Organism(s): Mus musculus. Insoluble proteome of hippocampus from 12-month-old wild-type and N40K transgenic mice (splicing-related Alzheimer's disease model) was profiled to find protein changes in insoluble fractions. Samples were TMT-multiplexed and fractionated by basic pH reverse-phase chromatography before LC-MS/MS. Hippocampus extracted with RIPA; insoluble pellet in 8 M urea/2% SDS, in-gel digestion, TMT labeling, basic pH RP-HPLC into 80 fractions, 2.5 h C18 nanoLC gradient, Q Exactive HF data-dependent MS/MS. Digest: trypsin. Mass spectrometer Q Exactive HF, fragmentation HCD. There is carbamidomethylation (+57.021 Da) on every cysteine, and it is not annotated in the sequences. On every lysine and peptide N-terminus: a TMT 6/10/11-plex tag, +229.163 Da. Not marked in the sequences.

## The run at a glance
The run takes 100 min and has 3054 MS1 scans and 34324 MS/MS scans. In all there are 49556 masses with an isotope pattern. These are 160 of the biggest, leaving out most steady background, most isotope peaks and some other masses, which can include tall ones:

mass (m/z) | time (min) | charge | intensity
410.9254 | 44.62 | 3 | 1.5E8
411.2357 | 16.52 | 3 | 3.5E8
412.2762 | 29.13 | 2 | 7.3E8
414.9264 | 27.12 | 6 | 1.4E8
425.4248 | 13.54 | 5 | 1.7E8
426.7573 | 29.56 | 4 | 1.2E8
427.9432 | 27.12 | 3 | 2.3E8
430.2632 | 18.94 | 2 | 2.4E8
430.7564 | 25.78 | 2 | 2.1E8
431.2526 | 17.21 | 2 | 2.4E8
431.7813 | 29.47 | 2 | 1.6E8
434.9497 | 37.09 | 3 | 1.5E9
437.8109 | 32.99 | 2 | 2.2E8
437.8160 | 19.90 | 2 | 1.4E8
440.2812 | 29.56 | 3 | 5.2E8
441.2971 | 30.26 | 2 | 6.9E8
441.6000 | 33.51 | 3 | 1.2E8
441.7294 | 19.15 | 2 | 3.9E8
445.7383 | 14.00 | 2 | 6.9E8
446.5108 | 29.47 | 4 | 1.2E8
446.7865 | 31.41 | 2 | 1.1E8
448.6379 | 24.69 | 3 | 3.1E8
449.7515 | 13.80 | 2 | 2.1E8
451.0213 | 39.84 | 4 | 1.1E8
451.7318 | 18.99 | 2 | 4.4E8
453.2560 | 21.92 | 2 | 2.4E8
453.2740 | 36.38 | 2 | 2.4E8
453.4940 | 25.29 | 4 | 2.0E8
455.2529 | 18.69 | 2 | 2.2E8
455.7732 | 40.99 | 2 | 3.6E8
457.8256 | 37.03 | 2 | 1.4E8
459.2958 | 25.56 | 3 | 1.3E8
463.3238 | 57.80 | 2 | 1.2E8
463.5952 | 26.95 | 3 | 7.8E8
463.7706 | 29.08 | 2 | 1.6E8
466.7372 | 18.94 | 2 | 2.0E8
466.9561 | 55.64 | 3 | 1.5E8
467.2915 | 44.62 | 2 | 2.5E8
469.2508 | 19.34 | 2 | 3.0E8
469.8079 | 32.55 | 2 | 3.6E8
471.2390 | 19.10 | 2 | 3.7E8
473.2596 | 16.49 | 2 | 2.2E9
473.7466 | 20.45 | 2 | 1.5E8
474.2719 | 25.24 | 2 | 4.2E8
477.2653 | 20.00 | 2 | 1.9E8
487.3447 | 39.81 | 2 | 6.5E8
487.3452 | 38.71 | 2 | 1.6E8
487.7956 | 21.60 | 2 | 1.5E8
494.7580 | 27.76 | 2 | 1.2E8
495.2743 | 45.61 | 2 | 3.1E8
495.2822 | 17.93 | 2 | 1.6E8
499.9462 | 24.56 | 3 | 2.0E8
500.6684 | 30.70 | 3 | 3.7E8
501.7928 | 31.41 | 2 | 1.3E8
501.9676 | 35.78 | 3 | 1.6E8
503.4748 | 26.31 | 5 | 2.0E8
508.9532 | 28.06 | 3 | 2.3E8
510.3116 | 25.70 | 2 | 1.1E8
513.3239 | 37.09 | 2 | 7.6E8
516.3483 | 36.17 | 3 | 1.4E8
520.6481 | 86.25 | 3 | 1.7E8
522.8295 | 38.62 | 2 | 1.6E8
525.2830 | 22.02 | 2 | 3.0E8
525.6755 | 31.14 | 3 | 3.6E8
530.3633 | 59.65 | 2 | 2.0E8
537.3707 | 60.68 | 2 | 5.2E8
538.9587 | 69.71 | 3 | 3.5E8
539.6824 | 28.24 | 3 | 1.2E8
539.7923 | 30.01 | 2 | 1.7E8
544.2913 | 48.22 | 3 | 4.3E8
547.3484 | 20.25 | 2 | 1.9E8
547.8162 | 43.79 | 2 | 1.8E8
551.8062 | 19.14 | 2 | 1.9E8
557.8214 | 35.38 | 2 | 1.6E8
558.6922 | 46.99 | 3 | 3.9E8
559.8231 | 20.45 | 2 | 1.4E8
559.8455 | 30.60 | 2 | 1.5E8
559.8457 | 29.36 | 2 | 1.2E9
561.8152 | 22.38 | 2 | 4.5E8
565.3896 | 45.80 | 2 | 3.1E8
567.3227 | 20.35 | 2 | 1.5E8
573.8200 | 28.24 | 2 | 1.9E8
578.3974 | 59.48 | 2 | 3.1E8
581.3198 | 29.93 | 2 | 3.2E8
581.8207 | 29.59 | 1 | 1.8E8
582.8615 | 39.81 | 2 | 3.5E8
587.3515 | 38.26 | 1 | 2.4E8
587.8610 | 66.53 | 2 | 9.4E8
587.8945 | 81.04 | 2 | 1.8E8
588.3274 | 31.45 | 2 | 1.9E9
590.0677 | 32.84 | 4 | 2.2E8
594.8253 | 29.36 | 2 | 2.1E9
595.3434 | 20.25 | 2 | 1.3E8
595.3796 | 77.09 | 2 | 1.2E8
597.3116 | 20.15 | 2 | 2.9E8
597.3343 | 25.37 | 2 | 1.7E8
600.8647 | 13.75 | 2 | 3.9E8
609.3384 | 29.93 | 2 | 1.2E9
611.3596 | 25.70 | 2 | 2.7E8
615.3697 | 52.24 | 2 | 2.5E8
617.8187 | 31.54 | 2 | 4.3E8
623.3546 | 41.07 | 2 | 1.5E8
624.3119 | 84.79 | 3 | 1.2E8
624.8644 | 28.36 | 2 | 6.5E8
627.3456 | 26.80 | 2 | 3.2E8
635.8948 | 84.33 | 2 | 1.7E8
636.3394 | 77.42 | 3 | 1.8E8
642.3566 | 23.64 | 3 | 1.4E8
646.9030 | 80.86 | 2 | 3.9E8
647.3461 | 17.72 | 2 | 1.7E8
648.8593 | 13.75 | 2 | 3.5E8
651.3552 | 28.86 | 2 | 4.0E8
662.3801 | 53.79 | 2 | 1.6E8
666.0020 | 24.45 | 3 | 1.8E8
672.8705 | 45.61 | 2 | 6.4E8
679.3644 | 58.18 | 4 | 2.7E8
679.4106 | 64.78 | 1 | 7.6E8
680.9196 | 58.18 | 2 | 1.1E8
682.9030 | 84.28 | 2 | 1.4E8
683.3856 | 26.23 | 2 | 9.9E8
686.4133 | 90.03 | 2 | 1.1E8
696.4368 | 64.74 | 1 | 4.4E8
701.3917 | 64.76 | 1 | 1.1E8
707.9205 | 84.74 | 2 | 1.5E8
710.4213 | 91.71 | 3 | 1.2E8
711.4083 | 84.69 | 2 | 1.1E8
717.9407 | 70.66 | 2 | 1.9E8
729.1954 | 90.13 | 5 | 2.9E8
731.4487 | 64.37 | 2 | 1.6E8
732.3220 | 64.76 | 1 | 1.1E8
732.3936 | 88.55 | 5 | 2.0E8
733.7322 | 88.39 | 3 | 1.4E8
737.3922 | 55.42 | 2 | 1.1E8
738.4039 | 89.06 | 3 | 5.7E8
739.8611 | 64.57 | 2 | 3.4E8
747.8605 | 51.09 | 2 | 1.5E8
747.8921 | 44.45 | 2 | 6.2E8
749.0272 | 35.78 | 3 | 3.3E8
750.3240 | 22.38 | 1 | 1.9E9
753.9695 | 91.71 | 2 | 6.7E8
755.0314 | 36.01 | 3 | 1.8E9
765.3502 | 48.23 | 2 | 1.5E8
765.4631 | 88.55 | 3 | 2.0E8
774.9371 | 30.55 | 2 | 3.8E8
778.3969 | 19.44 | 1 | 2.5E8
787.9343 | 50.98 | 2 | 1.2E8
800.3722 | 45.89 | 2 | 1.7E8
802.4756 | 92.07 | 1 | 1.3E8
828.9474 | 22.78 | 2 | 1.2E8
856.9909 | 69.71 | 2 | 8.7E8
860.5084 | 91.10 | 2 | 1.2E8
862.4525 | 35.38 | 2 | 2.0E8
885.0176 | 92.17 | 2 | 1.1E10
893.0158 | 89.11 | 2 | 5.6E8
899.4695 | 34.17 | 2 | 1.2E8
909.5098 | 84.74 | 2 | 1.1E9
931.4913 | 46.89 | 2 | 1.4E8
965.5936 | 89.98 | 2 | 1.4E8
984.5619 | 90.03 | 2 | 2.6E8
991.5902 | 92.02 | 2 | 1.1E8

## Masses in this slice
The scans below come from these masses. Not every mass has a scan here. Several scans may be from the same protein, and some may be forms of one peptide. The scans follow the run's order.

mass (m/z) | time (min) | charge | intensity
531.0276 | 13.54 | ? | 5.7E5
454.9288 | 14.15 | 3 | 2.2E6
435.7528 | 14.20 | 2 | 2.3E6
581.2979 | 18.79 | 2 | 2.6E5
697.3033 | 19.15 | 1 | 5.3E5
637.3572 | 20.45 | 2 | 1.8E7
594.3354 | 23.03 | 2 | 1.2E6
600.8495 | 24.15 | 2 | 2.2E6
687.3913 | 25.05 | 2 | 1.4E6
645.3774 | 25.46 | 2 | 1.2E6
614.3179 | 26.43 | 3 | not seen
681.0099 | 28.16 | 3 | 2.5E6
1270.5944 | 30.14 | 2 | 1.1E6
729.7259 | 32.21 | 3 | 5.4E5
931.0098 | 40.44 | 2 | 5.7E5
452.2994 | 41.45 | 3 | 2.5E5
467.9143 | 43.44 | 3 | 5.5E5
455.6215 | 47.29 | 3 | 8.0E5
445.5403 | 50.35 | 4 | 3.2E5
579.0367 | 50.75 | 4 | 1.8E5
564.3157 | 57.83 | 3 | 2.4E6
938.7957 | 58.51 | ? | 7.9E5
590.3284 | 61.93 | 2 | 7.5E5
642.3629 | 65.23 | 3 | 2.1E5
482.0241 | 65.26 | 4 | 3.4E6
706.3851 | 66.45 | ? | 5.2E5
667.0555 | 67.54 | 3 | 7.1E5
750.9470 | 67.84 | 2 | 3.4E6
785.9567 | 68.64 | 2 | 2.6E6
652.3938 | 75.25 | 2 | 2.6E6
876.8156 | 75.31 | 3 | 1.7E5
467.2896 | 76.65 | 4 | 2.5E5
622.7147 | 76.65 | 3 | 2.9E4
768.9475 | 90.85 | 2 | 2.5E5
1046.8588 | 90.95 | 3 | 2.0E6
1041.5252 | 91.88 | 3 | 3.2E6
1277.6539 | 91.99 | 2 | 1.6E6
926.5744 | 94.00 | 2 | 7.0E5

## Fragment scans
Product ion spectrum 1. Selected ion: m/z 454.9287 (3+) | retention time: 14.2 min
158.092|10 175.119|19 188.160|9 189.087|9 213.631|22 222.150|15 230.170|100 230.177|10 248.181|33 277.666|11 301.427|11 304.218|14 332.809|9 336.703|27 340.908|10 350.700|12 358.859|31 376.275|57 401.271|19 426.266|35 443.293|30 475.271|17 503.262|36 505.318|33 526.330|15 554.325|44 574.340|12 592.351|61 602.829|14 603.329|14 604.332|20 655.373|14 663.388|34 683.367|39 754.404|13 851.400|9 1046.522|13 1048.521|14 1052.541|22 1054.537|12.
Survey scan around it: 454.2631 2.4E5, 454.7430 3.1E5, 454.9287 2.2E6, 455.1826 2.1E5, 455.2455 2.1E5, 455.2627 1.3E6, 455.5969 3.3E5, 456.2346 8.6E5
Assignment: GRQEASEK
Confidence in the match: firm
From: Leucine-rich repeat-containing protein 47 (Lrrc47, Q505F5)
Ion assignments:
222.150,b2 2+
230.170,cleaved tag
277.666,b3-NH3 2+
350.700,b4 2+
376.275,y1
426.266,b2-NH3
443.293,b2
505.318,y2
554.325,b3-NH3
574.340,y3-H2O
592.351,y3
663.388,y4
683.367,b4-NH3
754.404,b5-NH3

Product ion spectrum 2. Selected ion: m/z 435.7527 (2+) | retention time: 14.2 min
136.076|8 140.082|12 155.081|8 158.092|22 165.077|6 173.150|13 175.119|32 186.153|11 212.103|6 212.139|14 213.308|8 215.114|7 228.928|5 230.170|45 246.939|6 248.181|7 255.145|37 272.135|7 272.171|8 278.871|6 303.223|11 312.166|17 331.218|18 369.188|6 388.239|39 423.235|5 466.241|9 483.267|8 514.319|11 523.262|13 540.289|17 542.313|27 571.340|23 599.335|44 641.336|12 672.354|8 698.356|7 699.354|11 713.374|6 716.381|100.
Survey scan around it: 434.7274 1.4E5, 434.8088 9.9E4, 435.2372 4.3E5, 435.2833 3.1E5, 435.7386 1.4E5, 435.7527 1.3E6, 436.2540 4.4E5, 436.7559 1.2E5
Assignment: TGPGGPR
Confidence in the match: firm
From: Centrosomal protein of 131 kDa (Cep131, Q62036) (or a close relative)
Ion assignments:
155.081,int(GP)
158.092,y1-NH3
175.119,y1
212.103,int(GPG)
230.170,cleaved tag
255.145,y2-NH3
272.171,y2
303.223,a1
312.166,y3-NH3
331.218,b1
369.188,y4-NH3
388.239,b2
466.241,y5-NH3
483.267,y5
514.319,a4
523.262,y6-NH3
540.289,y6
542.313,b4
571.340,a5
599.335,b5

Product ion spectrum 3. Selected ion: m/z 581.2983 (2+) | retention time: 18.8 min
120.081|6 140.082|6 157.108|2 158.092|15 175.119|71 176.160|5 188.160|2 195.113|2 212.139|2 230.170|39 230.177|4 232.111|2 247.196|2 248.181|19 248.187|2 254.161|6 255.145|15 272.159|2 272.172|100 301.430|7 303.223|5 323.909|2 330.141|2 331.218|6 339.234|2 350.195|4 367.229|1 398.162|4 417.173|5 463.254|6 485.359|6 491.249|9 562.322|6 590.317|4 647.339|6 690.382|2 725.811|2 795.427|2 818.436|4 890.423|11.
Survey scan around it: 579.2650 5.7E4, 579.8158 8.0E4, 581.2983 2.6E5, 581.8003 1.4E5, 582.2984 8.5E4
Assignment: TCVGAGDPR
Confidence in the match: firm
From: Regulator of nonsense transcripts 1 (Upf1, Q9EPU0)
Ion assignments:
157.108,y1-H2O
158.092,y1-NH3
175.119,y1
230.170,cleaved tag
254.161,y2-H2O
255.145,y2-NH3
272.172,y2
303.223,a1
331.218,b1
463.254,a2
491.249,b2
562.322,a3
590.317,b3
647.339,b4
890.423,b7

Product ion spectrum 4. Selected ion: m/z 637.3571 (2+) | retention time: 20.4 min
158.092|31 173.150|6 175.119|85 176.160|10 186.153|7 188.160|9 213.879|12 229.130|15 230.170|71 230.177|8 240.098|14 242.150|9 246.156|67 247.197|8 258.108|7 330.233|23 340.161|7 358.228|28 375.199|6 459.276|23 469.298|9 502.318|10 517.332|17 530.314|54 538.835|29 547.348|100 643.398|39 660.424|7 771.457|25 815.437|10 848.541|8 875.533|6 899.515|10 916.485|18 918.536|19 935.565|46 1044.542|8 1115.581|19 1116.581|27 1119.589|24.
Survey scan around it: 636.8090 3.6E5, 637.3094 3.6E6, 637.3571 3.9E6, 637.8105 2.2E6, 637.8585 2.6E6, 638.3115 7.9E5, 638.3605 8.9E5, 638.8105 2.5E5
Assignment: QTALQQEAR
Confidence in the match: firm
From: Neuronal pentraxin receptor (Nptxr, Q99J85)
Ion assignments:
158.092,y1-NH3
175.119,y1
229.130,y2-NH3
230.170,cleaved tag
240.098,int(QE-H2O)
242.150,int(LQ)
246.156,y2
258.108,int(QE)
330.233,a1
358.228,b1
375.199,y3
459.276,b2
502.318,a3
530.314,b3
643.398,b4
771.457,b5
815.437,y7
899.515,b6
916.485,y8

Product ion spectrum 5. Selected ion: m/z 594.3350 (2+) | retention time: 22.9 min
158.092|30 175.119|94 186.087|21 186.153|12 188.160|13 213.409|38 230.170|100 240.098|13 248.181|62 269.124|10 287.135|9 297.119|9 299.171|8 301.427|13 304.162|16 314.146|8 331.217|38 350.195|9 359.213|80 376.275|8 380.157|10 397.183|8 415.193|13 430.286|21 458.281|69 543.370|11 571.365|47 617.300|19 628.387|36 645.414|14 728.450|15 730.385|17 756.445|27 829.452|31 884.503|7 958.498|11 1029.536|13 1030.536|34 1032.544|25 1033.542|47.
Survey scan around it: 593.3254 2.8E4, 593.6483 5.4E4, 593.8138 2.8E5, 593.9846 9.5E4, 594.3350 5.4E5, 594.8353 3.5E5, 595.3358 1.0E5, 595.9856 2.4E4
Assignment: EVLGQQER
Confidence in the match: firm
From: Centrosomal protein of 131 kDa (Cep131, Q62036)
Ion assignments:
158.092,y1-NH3
175.119,y1
186.087,int(GQ)
230.170,cleaved tag
287.135,y2-NH3
299.171,int(LGQ)
304.162,y2
314.146,int(GQQ)
331.217,a1
359.213,b1
415.193,y3-NH3
430.286,a2
458.281,b2
543.370,a3
571.365,b3
617.300,y5
628.387,b4
728.450,a5
730.385,y6
756.445,b5
829.452,y7
884.503,b6

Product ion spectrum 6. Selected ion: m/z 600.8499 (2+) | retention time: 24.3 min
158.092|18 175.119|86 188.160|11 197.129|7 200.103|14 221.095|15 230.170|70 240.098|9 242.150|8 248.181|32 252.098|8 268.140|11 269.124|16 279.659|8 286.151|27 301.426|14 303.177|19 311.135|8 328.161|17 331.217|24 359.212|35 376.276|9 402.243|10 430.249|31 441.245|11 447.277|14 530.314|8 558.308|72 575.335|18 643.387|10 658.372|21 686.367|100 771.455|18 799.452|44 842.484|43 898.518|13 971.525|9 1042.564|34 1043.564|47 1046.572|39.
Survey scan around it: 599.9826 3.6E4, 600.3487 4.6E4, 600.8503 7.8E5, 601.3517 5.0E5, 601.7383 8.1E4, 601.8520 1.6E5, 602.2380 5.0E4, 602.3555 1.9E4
Assignment: EAQQLVQR
Confidence in the match: firm
From: Beta-adrenergic receptor kinase 1 (Grk2, Q99MK8)
Ion assignments:
158.092,y1-NH3
175.119,y1
200.103,int(AQ)
230.170,cleaved tag
242.150,int(QL)
286.151,y2-NH3
303.177,y2
328.161,int(AQQ)
331.217,a1
359.212,b1
402.243,y3
430.249,b2
441.245,int(AQQL)
530.314,a3
558.308,b3
643.387,y5
658.372,a4
686.367,b4
771.455,a5
799.452,b5
842.484,y7
898.518,b6

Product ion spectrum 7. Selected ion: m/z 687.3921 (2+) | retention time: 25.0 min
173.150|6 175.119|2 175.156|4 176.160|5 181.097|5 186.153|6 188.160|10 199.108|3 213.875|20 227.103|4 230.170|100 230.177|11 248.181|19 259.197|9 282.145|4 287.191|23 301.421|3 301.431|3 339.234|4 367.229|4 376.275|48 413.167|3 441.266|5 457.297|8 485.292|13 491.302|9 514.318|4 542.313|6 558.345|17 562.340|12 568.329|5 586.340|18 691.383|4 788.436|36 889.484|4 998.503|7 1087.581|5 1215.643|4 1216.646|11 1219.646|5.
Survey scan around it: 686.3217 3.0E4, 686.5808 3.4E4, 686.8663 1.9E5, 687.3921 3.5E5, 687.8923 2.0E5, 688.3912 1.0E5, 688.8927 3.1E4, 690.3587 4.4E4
Assignment: GPTTPEADK
Confidence in the match: firm
From: Glutamate dehydrogenase 1, mitochondrial (Glud1, P26443)
Ion assignments:
181.097,int(PT-H2O)
199.108,int(PT)
227.103,int(PE)
230.170,cleaved tag
259.197,a1
287.191,b1
376.275,y1
413.167,int(PEAD)
457.297,a3
485.292,b3
491.302,y2
558.345,a4
562.340,y3
568.329,b4-H2O
586.340,b4
691.383,y4
788.436,y5
889.484,y6
998.503,b8
1087.581,y8

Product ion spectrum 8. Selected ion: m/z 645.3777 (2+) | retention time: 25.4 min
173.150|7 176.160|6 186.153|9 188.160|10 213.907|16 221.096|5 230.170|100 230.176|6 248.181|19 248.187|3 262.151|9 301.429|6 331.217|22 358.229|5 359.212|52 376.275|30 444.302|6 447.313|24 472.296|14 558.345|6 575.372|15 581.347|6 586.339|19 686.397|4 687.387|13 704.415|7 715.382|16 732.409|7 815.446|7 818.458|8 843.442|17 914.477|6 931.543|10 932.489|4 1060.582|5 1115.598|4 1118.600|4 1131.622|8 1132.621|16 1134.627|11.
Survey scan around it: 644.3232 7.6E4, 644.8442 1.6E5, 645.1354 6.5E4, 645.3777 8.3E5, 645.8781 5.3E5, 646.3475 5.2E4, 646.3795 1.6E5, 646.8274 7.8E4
Assignment: ELNEQAK
Confidence in the match: firm
From: Bridge-like lipid transfer protein family member 1 (Bltp1, A2AAE1)
Ion assignments:
230.170,cleaved tag
331.217,a1
359.212,b1
376.275,y1
444.302,a2
447.313,y2
472.296,b2
558.345,a3
575.372,y3
586.339,b3
686.397,y4-H2O
687.387,y4-NH3
704.415,y4
715.382,b4
815.446,a5
818.458,y5
843.442,b5
914.477,b6
931.543,y6

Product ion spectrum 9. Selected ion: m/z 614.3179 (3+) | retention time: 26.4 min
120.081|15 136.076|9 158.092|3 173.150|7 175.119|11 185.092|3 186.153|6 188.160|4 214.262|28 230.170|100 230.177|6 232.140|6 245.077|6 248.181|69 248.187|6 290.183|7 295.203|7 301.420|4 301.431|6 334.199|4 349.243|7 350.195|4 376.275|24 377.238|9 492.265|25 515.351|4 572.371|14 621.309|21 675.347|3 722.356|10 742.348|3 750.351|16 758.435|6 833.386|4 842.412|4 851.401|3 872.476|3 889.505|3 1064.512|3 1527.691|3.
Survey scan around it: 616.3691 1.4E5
Assignment: FDEETTNGEGRK
Confidence in the match: firm
From: Tropomodulin-2 (Tmod2, Q9JKK7)
Ion assignments:
120.081,F immonium
230.170,cleaved tag
295.203,y3 2+
349.243,a1
376.275,y1
377.238,b1
492.265,b2
515.351,y2-NH3
572.371,y3-NH3
621.309,b3
675.347,y10 2+
722.356,a4
750.351,b4
758.435,y5-NH3
833.386,b5-H2O
851.401,b5
872.476,y6-NH3
889.505,y6

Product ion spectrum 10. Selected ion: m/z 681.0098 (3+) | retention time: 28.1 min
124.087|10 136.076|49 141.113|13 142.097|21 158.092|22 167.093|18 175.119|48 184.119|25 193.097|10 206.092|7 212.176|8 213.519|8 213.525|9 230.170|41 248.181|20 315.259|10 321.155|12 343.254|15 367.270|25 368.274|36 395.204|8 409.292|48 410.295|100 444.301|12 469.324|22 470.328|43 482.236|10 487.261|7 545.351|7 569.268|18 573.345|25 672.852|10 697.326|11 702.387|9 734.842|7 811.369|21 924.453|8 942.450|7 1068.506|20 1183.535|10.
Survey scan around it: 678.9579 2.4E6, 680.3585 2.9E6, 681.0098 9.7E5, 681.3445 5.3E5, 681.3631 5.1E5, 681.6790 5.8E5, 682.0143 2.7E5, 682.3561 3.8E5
Assignment: LTEERDGSLNQSSGYR
Confidence in the match: firm
From: Tyrosine-protein kinase Fyn (Fyn, P39688)
Ion assignments:
136.076,Y immonium
158.092,y1-NH3
175.119,y1
230.170,cleaved tag
315.259,a1
321.155,y2-NH3
343.254,b1
395.204,y3
444.301,b2
482.236,y4
487.261,b6 2+
545.351,a3
569.268,y5
573.345,b3
672.852,b10 2+
697.326,y6
702.387,b4
734.842,y13 2+
811.369,y7
924.453,y8
1068.506,y10
1183.535,y11

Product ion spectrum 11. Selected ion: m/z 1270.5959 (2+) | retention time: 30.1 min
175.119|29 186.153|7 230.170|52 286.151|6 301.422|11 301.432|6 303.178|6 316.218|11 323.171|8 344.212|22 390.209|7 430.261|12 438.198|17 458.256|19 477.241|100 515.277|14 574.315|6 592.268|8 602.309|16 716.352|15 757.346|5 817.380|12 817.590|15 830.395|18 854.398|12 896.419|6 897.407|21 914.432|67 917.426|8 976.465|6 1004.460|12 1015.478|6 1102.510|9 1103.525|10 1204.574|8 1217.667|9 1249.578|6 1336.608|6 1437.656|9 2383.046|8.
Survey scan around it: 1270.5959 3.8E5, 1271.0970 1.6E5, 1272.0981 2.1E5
Assignment: NNGSNNSSVTSFSTPPQDSSQR
Confidence in the match: firm
From: WD repeat-containing protein 47 (Wdr47, Q8CGF6)
Ion assignments:
175.119,y1
230.170,cleaved tag
286.151,y2-NH3
303.178,y2
316.218,a1
323.171,int(PPQ)
344.212,b1
390.209,y3
430.261,a2
438.198,int(PPQD)
458.256,b2
477.241,y4
515.277,b3
574.315,a4
592.268,y5
602.309,b4
716.352,b5
817.380,y7
830.395,b6
896.419,y8-H2O
897.407,y8-NH3
914.432,y8
917.426,b7
976.465,a8
1004.460,b8
1015.478,y9
1102.510,y10
1103.525,b9
1204.574,b10
1249.578,y11
1336.608,y12
1437.656,y13

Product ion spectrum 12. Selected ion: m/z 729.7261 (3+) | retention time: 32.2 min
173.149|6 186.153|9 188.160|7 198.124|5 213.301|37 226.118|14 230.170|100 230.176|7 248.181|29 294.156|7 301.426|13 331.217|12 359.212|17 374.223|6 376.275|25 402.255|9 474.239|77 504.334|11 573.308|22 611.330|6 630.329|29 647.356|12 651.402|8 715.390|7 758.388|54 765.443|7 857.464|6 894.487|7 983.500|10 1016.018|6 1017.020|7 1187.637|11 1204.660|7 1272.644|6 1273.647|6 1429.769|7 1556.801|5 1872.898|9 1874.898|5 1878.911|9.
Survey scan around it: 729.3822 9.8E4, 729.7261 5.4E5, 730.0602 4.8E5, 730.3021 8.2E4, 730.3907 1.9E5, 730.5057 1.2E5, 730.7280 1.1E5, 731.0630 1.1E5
Assignment: EDVGQPQPGRENFQK
Confidence in the match: firm
From: Transgelin-2 (Tagln2, Q9WVA4)
Ion assignments:
198.124,int(QP-CO)
226.118,int(QP)
230.170,cleaved tag
331.217,a1
359.212,b1
376.275,y1
474.239,b2
504.334,y2
573.308,b3
630.329,b4
651.402,y3
715.390,y10 2+
758.388,b5
765.443,y4
857.464,y13 2+
894.487,y5
983.500,b7
1187.637,y8-NH3
1204.660,y8
1429.769,y10

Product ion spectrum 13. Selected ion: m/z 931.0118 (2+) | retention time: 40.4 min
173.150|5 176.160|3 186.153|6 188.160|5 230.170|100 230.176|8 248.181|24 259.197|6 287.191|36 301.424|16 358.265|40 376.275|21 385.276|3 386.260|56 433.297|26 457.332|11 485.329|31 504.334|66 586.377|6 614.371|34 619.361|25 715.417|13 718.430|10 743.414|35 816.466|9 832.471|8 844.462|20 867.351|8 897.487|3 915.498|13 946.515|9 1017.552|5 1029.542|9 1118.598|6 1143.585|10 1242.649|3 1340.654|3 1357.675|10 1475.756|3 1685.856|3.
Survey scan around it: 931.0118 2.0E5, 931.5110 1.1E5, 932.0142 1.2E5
Assignment: GVVEETANNVDAGK
Confidence in the match: firm
From: Bridge-like lipid transfer protein family member 1 (Bltp1, A2AAE1)
Ion assignments:
230.170,cleaved tag
259.197,a1
287.191,b1
358.265,a2
376.275,y1
386.260,b2
433.297,y2
457.332,a3
485.329,b3
504.334,y3
586.377,a4
614.371,b4
619.361,y4
715.417,a5
718.430,y5
743.414,b5
816.466,a6
832.471,y6
844.462,b6
897.487,b7-H2O
915.498,b7
946.515,y7
1017.552,y8
1029.542,b8
1118.598,y9
1143.585,b9
1242.649,b10
1340.654,b11-NH3
1357.675,b11
1475.756,y12

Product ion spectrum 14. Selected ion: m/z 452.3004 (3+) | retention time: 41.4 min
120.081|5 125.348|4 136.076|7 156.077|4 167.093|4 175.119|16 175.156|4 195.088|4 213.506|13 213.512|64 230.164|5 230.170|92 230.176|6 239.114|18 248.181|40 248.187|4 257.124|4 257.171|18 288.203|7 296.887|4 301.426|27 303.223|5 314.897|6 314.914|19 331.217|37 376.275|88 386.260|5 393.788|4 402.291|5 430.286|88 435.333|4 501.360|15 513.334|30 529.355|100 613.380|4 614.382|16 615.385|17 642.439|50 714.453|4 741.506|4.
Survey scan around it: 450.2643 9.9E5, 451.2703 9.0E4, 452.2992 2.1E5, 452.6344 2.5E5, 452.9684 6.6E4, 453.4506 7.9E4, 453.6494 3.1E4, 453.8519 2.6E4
Assignment: TVVLVTHK
Confidence in the match: firm
From: ATP-binding cassette sub-family C member 8 (Abcc8, B2RUS7)
Ion assignments:
230.170,cleaved tag
239.114,int(TH)
257.171,y2 2+
303.223,a1
331.217,b1
376.275,y1
402.291,a2
430.286,b2
501.360,a3
513.334,y2
529.355,b3
614.382,y3
642.439,b4
741.506,b5

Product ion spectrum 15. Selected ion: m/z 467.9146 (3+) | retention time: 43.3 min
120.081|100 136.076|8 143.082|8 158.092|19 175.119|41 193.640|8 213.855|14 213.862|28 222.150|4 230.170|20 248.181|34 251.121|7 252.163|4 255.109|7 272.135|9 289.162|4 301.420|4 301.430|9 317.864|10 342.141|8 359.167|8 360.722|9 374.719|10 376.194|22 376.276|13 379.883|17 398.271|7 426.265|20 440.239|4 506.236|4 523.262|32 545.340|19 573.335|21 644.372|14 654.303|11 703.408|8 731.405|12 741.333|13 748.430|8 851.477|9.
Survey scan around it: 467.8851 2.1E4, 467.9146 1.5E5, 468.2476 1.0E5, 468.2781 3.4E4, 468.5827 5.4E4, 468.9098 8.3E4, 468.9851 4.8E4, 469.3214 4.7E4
Assignment: RGFASMFSNR
Confidence in the match: firm
From: Acyl-coenzyme A thioesterase 11 (Acot11, Q8VHQ9)
Ion assignments:
120.081,F immonium
158.092,y1-NH3
175.119,y1
193.640,b1 2+
222.150,b2 2+
230.170,cleaved tag
272.135,y2-NH3
289.162,y2
359.167,y3-NH3
374.719,b5 2+
376.194,y3
426.265,b2-NH3
440.239,b6 2+
506.236,y4-NH3
523.262,y4
573.335,b3-NH3
644.372,b4-NH3
654.303,y5
731.405,b5-NH3
741.333,y6
748.430,b5

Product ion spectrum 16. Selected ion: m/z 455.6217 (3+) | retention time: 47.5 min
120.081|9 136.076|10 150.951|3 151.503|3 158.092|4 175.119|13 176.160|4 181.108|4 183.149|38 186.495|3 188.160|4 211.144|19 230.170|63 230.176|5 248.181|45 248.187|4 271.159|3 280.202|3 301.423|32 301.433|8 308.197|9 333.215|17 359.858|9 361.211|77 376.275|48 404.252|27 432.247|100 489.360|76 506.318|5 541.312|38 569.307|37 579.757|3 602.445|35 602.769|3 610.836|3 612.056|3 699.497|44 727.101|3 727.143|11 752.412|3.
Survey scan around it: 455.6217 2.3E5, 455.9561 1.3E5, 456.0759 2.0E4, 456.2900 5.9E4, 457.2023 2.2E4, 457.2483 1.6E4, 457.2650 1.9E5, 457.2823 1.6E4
Assignment: MAHPPLLK
Confidence in the match: firm
From: Serine-rich coiled-coil domain-containing protein 2 (Ccser2, Q3UHI0)
Ion assignments:
183.149,int(PL-CO)
211.144,int(PL)
230.170,cleaved tag
308.197,int(PPL)
333.215,a1
361.211,b1
376.275,y1
404.252,a2
432.247,b2
489.360,y2
541.312,a3
569.307,b3
602.445,y3
699.497,y4

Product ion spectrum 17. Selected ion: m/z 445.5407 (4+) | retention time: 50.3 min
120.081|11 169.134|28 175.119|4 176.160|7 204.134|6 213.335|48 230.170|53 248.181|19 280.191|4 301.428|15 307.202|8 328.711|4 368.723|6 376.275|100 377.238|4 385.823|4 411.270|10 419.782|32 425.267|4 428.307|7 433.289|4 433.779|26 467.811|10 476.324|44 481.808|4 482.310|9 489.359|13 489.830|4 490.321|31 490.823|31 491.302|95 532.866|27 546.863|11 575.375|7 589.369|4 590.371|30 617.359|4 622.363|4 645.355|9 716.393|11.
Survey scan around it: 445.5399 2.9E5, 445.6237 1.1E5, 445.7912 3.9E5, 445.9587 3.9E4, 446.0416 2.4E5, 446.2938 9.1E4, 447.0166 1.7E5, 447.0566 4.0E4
Assignment: RRNPLLLPVDK
Confidence in the match: firm
From: Son of sevenless homolog 2 (Sos2, Q02384)
Ion assignments:
230.170,cleaved tag
328.711,b3 2+
368.723,b4-NH3 2+
376.275,y1
377.238,b4 2+
425.267,b5-NH3 2+
433.779,b5 2+
481.808,b6-NH3 2+
490.321,b6 2+
490.823,b6 2+ isotope
491.302,y2
546.863,b7 2+
590.371,y3

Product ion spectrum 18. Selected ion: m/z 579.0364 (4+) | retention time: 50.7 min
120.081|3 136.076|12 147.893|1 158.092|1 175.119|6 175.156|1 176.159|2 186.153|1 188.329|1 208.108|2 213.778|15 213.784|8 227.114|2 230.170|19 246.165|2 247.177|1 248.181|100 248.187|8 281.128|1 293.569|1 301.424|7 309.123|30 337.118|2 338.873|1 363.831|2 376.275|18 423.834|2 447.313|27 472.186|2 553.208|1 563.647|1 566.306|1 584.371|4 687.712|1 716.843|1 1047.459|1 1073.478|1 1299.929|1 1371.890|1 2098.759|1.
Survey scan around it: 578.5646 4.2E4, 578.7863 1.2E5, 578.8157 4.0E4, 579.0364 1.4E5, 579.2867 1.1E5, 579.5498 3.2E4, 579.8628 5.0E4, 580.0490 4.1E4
Assignment: unknown

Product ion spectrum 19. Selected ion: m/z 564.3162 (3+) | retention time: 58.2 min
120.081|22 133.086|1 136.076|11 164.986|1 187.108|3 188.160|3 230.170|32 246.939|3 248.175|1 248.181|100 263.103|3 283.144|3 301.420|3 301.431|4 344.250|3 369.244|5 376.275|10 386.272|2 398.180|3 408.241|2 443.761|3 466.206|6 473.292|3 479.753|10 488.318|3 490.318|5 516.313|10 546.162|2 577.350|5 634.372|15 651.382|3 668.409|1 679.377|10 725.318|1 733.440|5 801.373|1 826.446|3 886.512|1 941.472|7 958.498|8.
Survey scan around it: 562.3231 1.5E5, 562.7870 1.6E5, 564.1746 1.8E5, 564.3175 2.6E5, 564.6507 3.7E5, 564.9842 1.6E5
Assignment: RFYFDVGSNK
Confidence in the match: firm
From: Purine-rich element-binding protein gamma (Purg, Q8R4E6)
Ion assignments:
120.081,F immonium
136.076,Y immonium
230.170,cleaved tag
263.103,int(FD)
376.275,y1
386.272,b1
473.292,y2-NH3
479.753,b5 2+
490.318,y2
516.313,b2-NH3
577.350,y3
634.372,y4
668.409,a3
679.377,b3-NH3
733.440,y5
826.446,b4-NH3
941.472,b5-NH3
958.498,b5

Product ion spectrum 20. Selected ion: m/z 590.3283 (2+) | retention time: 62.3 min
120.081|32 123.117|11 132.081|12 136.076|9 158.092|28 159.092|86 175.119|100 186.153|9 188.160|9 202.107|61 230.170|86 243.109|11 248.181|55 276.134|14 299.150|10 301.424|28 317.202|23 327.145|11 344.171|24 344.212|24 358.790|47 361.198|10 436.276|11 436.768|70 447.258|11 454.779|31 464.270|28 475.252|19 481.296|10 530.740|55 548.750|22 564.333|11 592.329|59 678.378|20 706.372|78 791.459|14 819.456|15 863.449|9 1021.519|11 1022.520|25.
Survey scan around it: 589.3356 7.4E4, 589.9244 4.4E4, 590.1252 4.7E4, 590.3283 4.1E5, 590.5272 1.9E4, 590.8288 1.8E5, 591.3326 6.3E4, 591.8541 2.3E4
Assignment: SFQNLWR
Confidence in the match: firm
From: Predicted gene, 56451 (Gm56451, A0A338P6I9)
Ion assignments:
120.081,F immonium
158.092,y1-NH3
159.092,W immonium
175.119,y1
230.170,cleaved tag
243.109,int(QN)
276.134,int(FQ)
317.202,b1
344.171,y2-NH3
361.198,y2
436.276,a2
464.270,b2
564.333,a3
592.329,b3
678.378,a4
706.372,b4
791.459,a5
819.456,b5
863.449,y6

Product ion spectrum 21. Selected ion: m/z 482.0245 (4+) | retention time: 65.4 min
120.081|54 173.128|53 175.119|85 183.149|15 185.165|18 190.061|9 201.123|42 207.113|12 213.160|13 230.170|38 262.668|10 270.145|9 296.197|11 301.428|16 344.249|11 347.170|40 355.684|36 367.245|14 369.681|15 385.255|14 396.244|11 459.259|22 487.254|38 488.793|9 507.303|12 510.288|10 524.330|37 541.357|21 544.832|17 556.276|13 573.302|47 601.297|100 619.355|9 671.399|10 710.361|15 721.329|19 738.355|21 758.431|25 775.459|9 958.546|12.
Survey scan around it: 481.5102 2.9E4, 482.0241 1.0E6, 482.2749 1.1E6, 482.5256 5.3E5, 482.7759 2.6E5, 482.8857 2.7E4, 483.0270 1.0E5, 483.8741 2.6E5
Assignment: PCNHVLSLSFPIRR
Confidence in the match: firm
From: Glutamate dehydrogenase 1, mitochondrial (Glud1, P26443)
Ion assignments:
120.081,F immonium
173.128,int(LS-CO)
175.119,y1
185.165,int(VL-CO)
201.123,int(LS)
213.160,int(VL)
230.170,cleaved tag
262.668,y4-NH3 2+
367.245,int(PIR)
369.681,b4 2+
459.259,a2
487.254,b2
524.330,y4-NH3
541.357,y4
544.832,y9 2+
573.302,a3
601.297,b3
671.399,y5-NH3
710.361,a4
721.329,b4-NH3
738.355,b4
758.431,y6-NH3
775.459,y6
958.546,y8-NH3

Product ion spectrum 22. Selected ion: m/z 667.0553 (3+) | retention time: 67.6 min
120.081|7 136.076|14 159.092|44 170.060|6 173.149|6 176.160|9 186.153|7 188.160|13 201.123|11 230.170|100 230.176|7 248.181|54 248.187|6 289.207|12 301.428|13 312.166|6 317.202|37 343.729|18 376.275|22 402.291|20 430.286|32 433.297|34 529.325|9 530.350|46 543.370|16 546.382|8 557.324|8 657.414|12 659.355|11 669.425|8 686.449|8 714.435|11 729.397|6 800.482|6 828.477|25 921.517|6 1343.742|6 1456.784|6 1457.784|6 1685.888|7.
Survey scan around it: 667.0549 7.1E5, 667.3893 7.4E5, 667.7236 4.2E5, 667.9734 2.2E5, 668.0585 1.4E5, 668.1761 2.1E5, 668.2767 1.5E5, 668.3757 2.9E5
Assignment: SIINGNWAIDRPGK
Confidence in the match: firm
From: Thrombospondin type-1 domain-containing protein 4 (Thsd4, Q3UTY6)
Ion assignments:
159.092,W immonium
230.170,cleaved tag
289.207,a1
317.202,b1
343.729,y4 2+
376.275,y1
402.291,a2
430.286,b2
433.297,y2
530.350,y3
543.370,b3
657.414,b4
669.425,y4-NH3
686.449,y4
714.435,b5
800.482,a6
828.477,b6
1456.784,y11
1457.784,y11 isotope

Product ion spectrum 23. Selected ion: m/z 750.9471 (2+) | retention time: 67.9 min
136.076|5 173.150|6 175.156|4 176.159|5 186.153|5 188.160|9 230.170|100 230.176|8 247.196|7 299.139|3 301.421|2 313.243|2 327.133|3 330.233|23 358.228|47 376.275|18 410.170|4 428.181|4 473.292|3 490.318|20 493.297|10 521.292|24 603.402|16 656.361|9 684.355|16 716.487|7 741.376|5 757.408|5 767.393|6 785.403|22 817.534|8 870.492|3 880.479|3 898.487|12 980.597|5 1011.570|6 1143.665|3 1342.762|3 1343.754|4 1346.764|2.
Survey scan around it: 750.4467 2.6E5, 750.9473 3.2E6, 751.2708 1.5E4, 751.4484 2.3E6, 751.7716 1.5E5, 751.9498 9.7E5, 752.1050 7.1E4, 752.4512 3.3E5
Assignment: QYYTLLNK
Confidence in the match: firm
From: Ras GTPase-activating protein-binding protein 2 (G3bp2, P97379)
Ion assignments:
136.076,Y immonium
230.170,cleaved tag
299.139,int(YY-CO)
327.133,int(YY)
330.233,a1
358.228,b1
376.275,y1
410.170,int(YYT-H2O)
428.181,int(YYT)
473.292,y2-NH3
490.318,y2
493.297,a2
521.292,b2
603.402,y3
656.361,a3
684.355,b3
716.487,y4
757.408,a4
767.393,b4-H2O
785.403,b4
817.534,y5
870.492,a5
880.479,b5-H2O
898.487,b5
980.597,y6
1011.570,b6
1143.665,y7

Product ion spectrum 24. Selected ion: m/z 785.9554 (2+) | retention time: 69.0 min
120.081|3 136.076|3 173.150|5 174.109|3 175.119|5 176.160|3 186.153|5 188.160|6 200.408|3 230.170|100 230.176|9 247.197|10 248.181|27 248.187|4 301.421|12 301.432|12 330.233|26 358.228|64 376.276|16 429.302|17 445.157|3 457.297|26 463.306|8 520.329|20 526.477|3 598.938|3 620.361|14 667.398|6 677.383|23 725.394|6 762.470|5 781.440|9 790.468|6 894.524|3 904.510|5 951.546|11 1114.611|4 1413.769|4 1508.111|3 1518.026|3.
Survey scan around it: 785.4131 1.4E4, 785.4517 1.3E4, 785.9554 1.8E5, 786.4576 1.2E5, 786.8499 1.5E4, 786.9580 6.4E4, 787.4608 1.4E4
Assignment: QVYGLNFGSK
Confidence in the match: firm
From: Protein enabled homolog (Enah, Q03173)
Ion assignments:
120.081,F immonium
136.076,Y immonium
230.170,cleaved tag
330.233,a1
358.228,b1
376.276,y1
429.302,a2
457.297,b2
463.306,y2
520.329,y3
620.361,b3
667.398,y4
677.383,b4
762.470,a5
781.440,y5
790.468,b5
894.524,y6
904.510,b6
951.546,y7
1114.611,y8

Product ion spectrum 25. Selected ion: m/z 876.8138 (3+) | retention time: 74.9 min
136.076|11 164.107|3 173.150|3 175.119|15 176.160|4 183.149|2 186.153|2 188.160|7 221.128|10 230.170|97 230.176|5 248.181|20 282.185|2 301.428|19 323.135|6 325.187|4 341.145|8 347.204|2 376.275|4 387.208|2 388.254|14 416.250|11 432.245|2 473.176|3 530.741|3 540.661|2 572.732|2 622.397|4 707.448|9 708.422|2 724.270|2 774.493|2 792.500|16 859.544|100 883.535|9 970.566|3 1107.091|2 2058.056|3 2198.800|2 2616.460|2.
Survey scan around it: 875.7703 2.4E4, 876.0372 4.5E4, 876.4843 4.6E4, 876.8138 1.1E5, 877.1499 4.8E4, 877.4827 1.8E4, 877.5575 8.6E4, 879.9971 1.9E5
Assignment: WPGACKENQQSPINIVTAR as its M+1 isotope
Confidence in the match: good
From: Carbonic anhydrase 4 (Ca4, Q64444)
Ion assignments:
175.119,y1
230.170,cleaved tag
347.204,y3
388.254,a1
416.250,b1
883.535,y8
970.566,y9

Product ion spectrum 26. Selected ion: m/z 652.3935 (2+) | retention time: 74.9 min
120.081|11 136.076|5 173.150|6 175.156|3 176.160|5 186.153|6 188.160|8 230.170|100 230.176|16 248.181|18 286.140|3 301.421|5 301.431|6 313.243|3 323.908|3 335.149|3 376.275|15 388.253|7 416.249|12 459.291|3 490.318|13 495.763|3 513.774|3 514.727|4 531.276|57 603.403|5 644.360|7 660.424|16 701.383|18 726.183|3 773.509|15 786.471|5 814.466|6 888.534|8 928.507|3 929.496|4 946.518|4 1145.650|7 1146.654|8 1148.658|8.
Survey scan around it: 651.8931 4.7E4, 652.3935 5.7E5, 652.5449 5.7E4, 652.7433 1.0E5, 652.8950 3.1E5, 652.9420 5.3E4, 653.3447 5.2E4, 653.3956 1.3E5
Assignment: WDLGLNK
Confidence in the match: firm
From: Regulator of nonsense transcripts 1 (Upf1, Q9EPU0)
Ion assignments:
230.170,cleaved tag
286.140,int(DLG)
376.275,y1
388.253,a1
416.249,b1
490.318,y2
531.276,b2
603.403,y3
644.360,b3
660.424,y4
701.383,b4
773.509,y5
786.471,a5
814.466,b5
888.534,y6
928.507,b6

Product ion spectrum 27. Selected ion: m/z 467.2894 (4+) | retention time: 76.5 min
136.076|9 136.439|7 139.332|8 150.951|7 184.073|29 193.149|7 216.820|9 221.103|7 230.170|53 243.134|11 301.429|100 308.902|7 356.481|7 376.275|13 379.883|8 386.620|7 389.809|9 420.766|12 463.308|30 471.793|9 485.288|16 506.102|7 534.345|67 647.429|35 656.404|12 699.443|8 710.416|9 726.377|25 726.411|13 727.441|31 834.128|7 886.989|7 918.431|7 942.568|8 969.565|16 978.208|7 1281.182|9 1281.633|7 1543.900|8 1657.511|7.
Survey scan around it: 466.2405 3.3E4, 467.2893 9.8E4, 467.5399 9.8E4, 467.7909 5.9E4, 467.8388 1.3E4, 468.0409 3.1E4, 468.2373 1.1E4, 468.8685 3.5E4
Assignment: RAGAAALEHLLASK
Confidence in the match: firm
From: Centrosomal protein of 131 kDa (Cep131, Q62036)
Ion assignments:
230.170,cleaved tag
376.275,y1
420.766,b7 2+
463.308,y2
485.288,b8 2+
534.345,y3
647.429,y4
656.404,b5
699.443,a6
710.416,b6-NH3
727.441,b6
969.565,b8

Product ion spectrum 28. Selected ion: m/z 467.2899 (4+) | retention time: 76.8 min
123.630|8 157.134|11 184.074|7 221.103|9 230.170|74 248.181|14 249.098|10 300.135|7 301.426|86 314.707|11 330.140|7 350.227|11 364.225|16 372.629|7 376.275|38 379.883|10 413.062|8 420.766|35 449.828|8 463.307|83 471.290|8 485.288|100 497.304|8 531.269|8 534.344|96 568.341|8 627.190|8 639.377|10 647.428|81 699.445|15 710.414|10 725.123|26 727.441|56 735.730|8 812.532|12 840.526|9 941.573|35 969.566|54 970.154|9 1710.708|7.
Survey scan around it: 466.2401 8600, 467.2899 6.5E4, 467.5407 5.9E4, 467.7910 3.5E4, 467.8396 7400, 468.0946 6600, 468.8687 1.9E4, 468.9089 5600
The same precursor as scan 27 and at about the same time. The peaks in common include that scan's b6, b7 2+, b8, b8 2+, y1, y2, y3 and y4.
Assignment: RAGAAALEHLLASK
Confidence in the match: firm
From: Centrosomal protein of 131 kDa (Cep131, Q62036)
Ion assignments:
230.170,cleaved tag
364.225,b6 2+
376.275,y1
420.766,b7 2+
463.307,y2
485.288,b8 2+
497.304,b3-NH3
534.344,y3
568.341,b4-NH3
639.377,b5-NH3
647.428,y4
699.445,a6
710.414,b6-NH3
727.441,b6
812.532,a7
840.526,b7
941.573,a8
969.566,b8

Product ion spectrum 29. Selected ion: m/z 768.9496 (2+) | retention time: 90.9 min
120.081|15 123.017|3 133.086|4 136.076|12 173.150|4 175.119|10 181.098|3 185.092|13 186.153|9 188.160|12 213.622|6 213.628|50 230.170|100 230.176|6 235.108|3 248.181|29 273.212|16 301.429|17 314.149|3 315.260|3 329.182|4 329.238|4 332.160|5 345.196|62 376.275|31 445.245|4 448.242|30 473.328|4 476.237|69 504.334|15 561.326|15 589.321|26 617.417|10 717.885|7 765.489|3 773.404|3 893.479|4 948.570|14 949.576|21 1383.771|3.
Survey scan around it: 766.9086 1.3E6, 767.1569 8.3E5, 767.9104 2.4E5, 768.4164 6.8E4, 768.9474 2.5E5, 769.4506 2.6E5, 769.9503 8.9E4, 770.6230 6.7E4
Assignment: DMLPSFLQK
Confidence in the match: firm
From: Oxysterol-binding protein-related protein 1 (Osbpl1a, Q91XL9)
Ion assignments:
120.081,F immonium
185.092,int(PS)
230.170,cleaved tag
235.108,int(SF)
314.149,int(PSF-H2O)
332.160,int(PSF)
345.196,b1
376.275,y1
445.245,int(LPSF)
448.242,a2
476.237,b2
504.334,y2
561.326,a3
589.321,b3
617.417,y3
773.404,b5
948.570,y6

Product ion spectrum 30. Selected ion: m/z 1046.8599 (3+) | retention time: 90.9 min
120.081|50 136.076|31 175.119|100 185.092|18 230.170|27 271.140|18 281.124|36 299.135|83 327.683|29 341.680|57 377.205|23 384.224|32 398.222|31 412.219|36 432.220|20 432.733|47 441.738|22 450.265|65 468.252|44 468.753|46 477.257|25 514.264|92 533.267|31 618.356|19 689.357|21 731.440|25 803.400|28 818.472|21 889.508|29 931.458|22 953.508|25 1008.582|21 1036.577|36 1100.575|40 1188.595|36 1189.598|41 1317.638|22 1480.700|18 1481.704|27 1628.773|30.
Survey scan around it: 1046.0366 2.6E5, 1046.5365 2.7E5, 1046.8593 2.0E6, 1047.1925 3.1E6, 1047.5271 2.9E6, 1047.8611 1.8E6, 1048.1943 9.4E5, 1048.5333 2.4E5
Assignment: M(ox)HPALSAFPSNIFYEGSLQNGVTAADR
Confidence in the match: firm
From: Regulator of nonsense transcripts 1 (Upf1, Q9EPU0)
Ion assignments:
120.081,F immonium
136.076,Y immonium
175.119,y1
185.092,int(PS)
230.170,cleaved tag
271.140,int(NGV)
281.124,int(PSN-H2O)
299.135,int(PSN)
341.680,b4 2+
377.205,b1
398.222,b5 2+
412.219,int(PSNI)
432.220,y4
432.733,b6-H2O 2+
441.738,b6 2+
450.265,b2-CH4SO
468.252,b7-H2O 2+
468.753,b7-H2O 2+ isotope
477.257,b7 2+
514.264,b2
533.267,y5
618.356,b4-CH4SO
689.357,y7
731.440,b5-CH4SO
803.400,y8
818.472,b6-CH4SO
889.508,b7-CH4SO
931.458,y9
953.508,b7
1036.577,b8-CH4SO
1100.575,b8
1188.595,y12
1189.598,y12 isotope
1317.638,y13
1480.700,y14
1481.704,y14 isotope

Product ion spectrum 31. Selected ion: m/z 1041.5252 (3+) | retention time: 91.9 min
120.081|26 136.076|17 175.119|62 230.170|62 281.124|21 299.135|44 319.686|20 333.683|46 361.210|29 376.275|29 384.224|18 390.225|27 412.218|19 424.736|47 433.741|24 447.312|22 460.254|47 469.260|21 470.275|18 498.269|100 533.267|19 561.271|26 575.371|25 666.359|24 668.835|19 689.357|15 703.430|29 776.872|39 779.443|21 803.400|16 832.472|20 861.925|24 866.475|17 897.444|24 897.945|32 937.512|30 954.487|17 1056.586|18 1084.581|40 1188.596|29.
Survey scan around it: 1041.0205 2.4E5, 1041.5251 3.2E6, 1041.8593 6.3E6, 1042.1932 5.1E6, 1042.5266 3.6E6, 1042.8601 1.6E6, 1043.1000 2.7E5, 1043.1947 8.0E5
Compared with scan 30, the neutral mass is about 16.00 Da lighter. Recurring here: that scan's y1, y5, y7, y8 and y12. Shifted by that mass, divided by the ion's charge: that scan's b1 to 361.210, b2 to 498.269, b4 2+ to 333.683, b5 2+ to 390.225, b6 2+ to 433.741.
Assignment: MHPALSAFPSNIFYEGSLQNGVTAADR
Confidence in the match: good
From: Regulator of nonsense transcripts 1 (Upf1, Q9EPU0)
Ion assignments:
120.081,F immonium
136.076,Y immonium
175.119,y1
230.170,cleaved tag
281.124,int(PSN-H2O)
299.135,int(PSN)
333.683,b4 2+
361.210,b1
390.225,b5 2+
412.218,int(PSNI)
424.736,b6-H2O 2+
433.741,b6 2+
460.254,b7-H2O 2+
469.260,b7 2+
470.275,a2
498.269,b2
533.267,y5
666.359,b4
689.357,y7
779.443,b5
803.400,y8
861.925,y16-H2O 2+
866.475,b6
937.512,b7
1056.586,a8
1084.581,b8
1188.596,y12

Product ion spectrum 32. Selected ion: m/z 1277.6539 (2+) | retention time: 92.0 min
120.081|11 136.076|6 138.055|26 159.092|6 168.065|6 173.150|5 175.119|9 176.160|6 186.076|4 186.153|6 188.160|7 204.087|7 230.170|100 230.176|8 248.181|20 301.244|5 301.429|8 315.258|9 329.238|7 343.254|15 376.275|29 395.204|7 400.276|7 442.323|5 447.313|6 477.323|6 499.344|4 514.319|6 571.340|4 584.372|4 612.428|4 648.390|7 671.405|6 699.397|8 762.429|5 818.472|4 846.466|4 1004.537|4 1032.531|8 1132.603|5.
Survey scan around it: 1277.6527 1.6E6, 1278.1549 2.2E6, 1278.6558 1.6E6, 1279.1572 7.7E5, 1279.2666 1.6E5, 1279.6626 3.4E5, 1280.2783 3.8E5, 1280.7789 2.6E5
Assignment: LGNGQFGEVWMGTWNGNTK
Confidence in the match: firm
From: Tyrosine-protein kinase Fyn (Fyn, P39688)
Ion assignments:
120.081,F immonium
159.092,W immonium
230.170,cleaved tag
315.258,a1
343.254,b1
376.275,y1
400.276,b2
477.323,y2
514.319,b3
571.340,b4
648.390,y4
671.405,a5
699.397,b5
762.429,y5
818.472,a6
846.466,b6
1004.537,a8
1032.531,b8

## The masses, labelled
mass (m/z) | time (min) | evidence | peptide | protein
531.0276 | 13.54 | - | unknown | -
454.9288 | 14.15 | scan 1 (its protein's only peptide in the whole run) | GRQEASEK | Lrrc47 (rests on one peptide)
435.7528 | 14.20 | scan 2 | TGPGGPR | Cep131 (or a close relative)
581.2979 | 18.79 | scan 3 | TCVGAGDPR | Upf1
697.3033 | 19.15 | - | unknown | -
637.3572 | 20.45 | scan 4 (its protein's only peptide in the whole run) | QTALQQEAR | Nptxr (rests on one peptide)
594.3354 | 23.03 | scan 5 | EVLGQQER | Cep131
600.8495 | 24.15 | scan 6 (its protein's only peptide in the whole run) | EAQQLVQR | Grk2 (rests on one peptide)
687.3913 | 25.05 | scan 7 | GPTTPEADK | Glud1
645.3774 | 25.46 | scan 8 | ELNEQAK | Bltp1
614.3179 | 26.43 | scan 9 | FDEETTNGEGRK | Tmod2
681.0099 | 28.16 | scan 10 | LTEERDGSLNQSSGYR | Fyn
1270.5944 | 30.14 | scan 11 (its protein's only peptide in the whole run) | NNGSNNSSVTSFSTPPQDSSQR | Wdr47 (rests on one peptide)
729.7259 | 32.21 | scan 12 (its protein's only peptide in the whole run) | EDVGQPQPGRENFQK | Tagln2 (rests on one peptide)
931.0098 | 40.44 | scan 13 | GVVEETANNVDAGK | Bltp1
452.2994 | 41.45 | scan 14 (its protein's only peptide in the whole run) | TVVLVTHK | Abcc8 (rests on one peptide)
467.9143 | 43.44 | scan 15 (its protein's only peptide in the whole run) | RGFASMFSNR | Acot11 (rests on one peptide)
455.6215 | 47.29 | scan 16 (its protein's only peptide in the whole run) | MAHPPLLK | Ccser2 (rests on one peptide)
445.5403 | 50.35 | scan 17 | RRNPLLLPVDK | Sos2
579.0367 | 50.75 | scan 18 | unknown | -
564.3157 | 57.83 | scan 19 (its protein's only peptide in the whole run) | RFYFDVGSNK | Purg (rests on one peptide)
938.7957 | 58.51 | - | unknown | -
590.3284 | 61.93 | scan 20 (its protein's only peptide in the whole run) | SFQNLWR | Predicted gene, 56451 (A0A338P6I9) (rests on one peptide)
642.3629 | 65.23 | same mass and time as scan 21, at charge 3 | PCNHVLSLSFPIRR | Glud1
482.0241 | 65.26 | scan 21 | PCNHVLSLSFPIRR | Glud1
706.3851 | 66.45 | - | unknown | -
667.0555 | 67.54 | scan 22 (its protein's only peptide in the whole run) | SIINGNWAIDRPGK | Thsd4 (rests on one peptide)
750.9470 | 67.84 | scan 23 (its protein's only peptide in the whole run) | QYYTLLNK | G3bp2 (rests on one peptide)
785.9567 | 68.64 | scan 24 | QVYGLNFGSK | Enah
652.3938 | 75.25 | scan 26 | WDLGLNK | Upf1
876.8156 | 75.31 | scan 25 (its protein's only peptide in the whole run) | WPGACKENQQSPINIVTAR as its M+1 isotope | Ca4 (rests on one peptide)
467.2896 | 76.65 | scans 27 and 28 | RAGAAALEHLLASK | Cep131
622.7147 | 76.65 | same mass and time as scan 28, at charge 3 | RAGAAALEHLLASK | Cep131
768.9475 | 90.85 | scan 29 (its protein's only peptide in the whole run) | DMLPSFLQK | Osbpl1a (rests on one peptide)
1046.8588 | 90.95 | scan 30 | M(ox)HPALSAFPSNIFYEGSLQNGVTAADR | Upf1
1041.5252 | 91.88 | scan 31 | MHPALSAFPSNIFYEGSLQNGVTAADR | Upf1
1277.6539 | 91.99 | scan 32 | LGNGQFGEVWMGTWNGNTK | Fyn
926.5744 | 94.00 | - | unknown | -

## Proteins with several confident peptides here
- Scans 2, 5, 27 and 28: 3 peptides of Centrosomal protein of 131 kDa (Cep131, Q62036). These scans cover residues 62-68, 281-294 and 741-748 of its 1060 residues. 1 of the peptides could also come from a close relative.
- Scans 3, 26, 30 and 31: 3 peptides of Regulator of nonsense transcripts 1 (Upf1, Q9EPU0). These scans cover residues 328-334, 622-630 and 710-736 of its 1124 residues.
- Scans 7 and 21: 2 peptides of Glutamate dehydrogenase 1, mitochondrial (Glud1, P26443). These scans cover residues 111-124 and 407-415 of its 558 residues.
- Scans 8 and 13: 2 peptides of Bridge-like lipid transfer protein family member 1 (Bltp1, A2AAE1). These scans cover residues 1772-1785 and 3545-3551 of its 5005 residues.
- Scans 10 and 32: 2 peptides of Tyrosine-protein kinase Fyn (Fyn, P39688). These scans cover residues 14-29 and 277-295 of its 537 residues.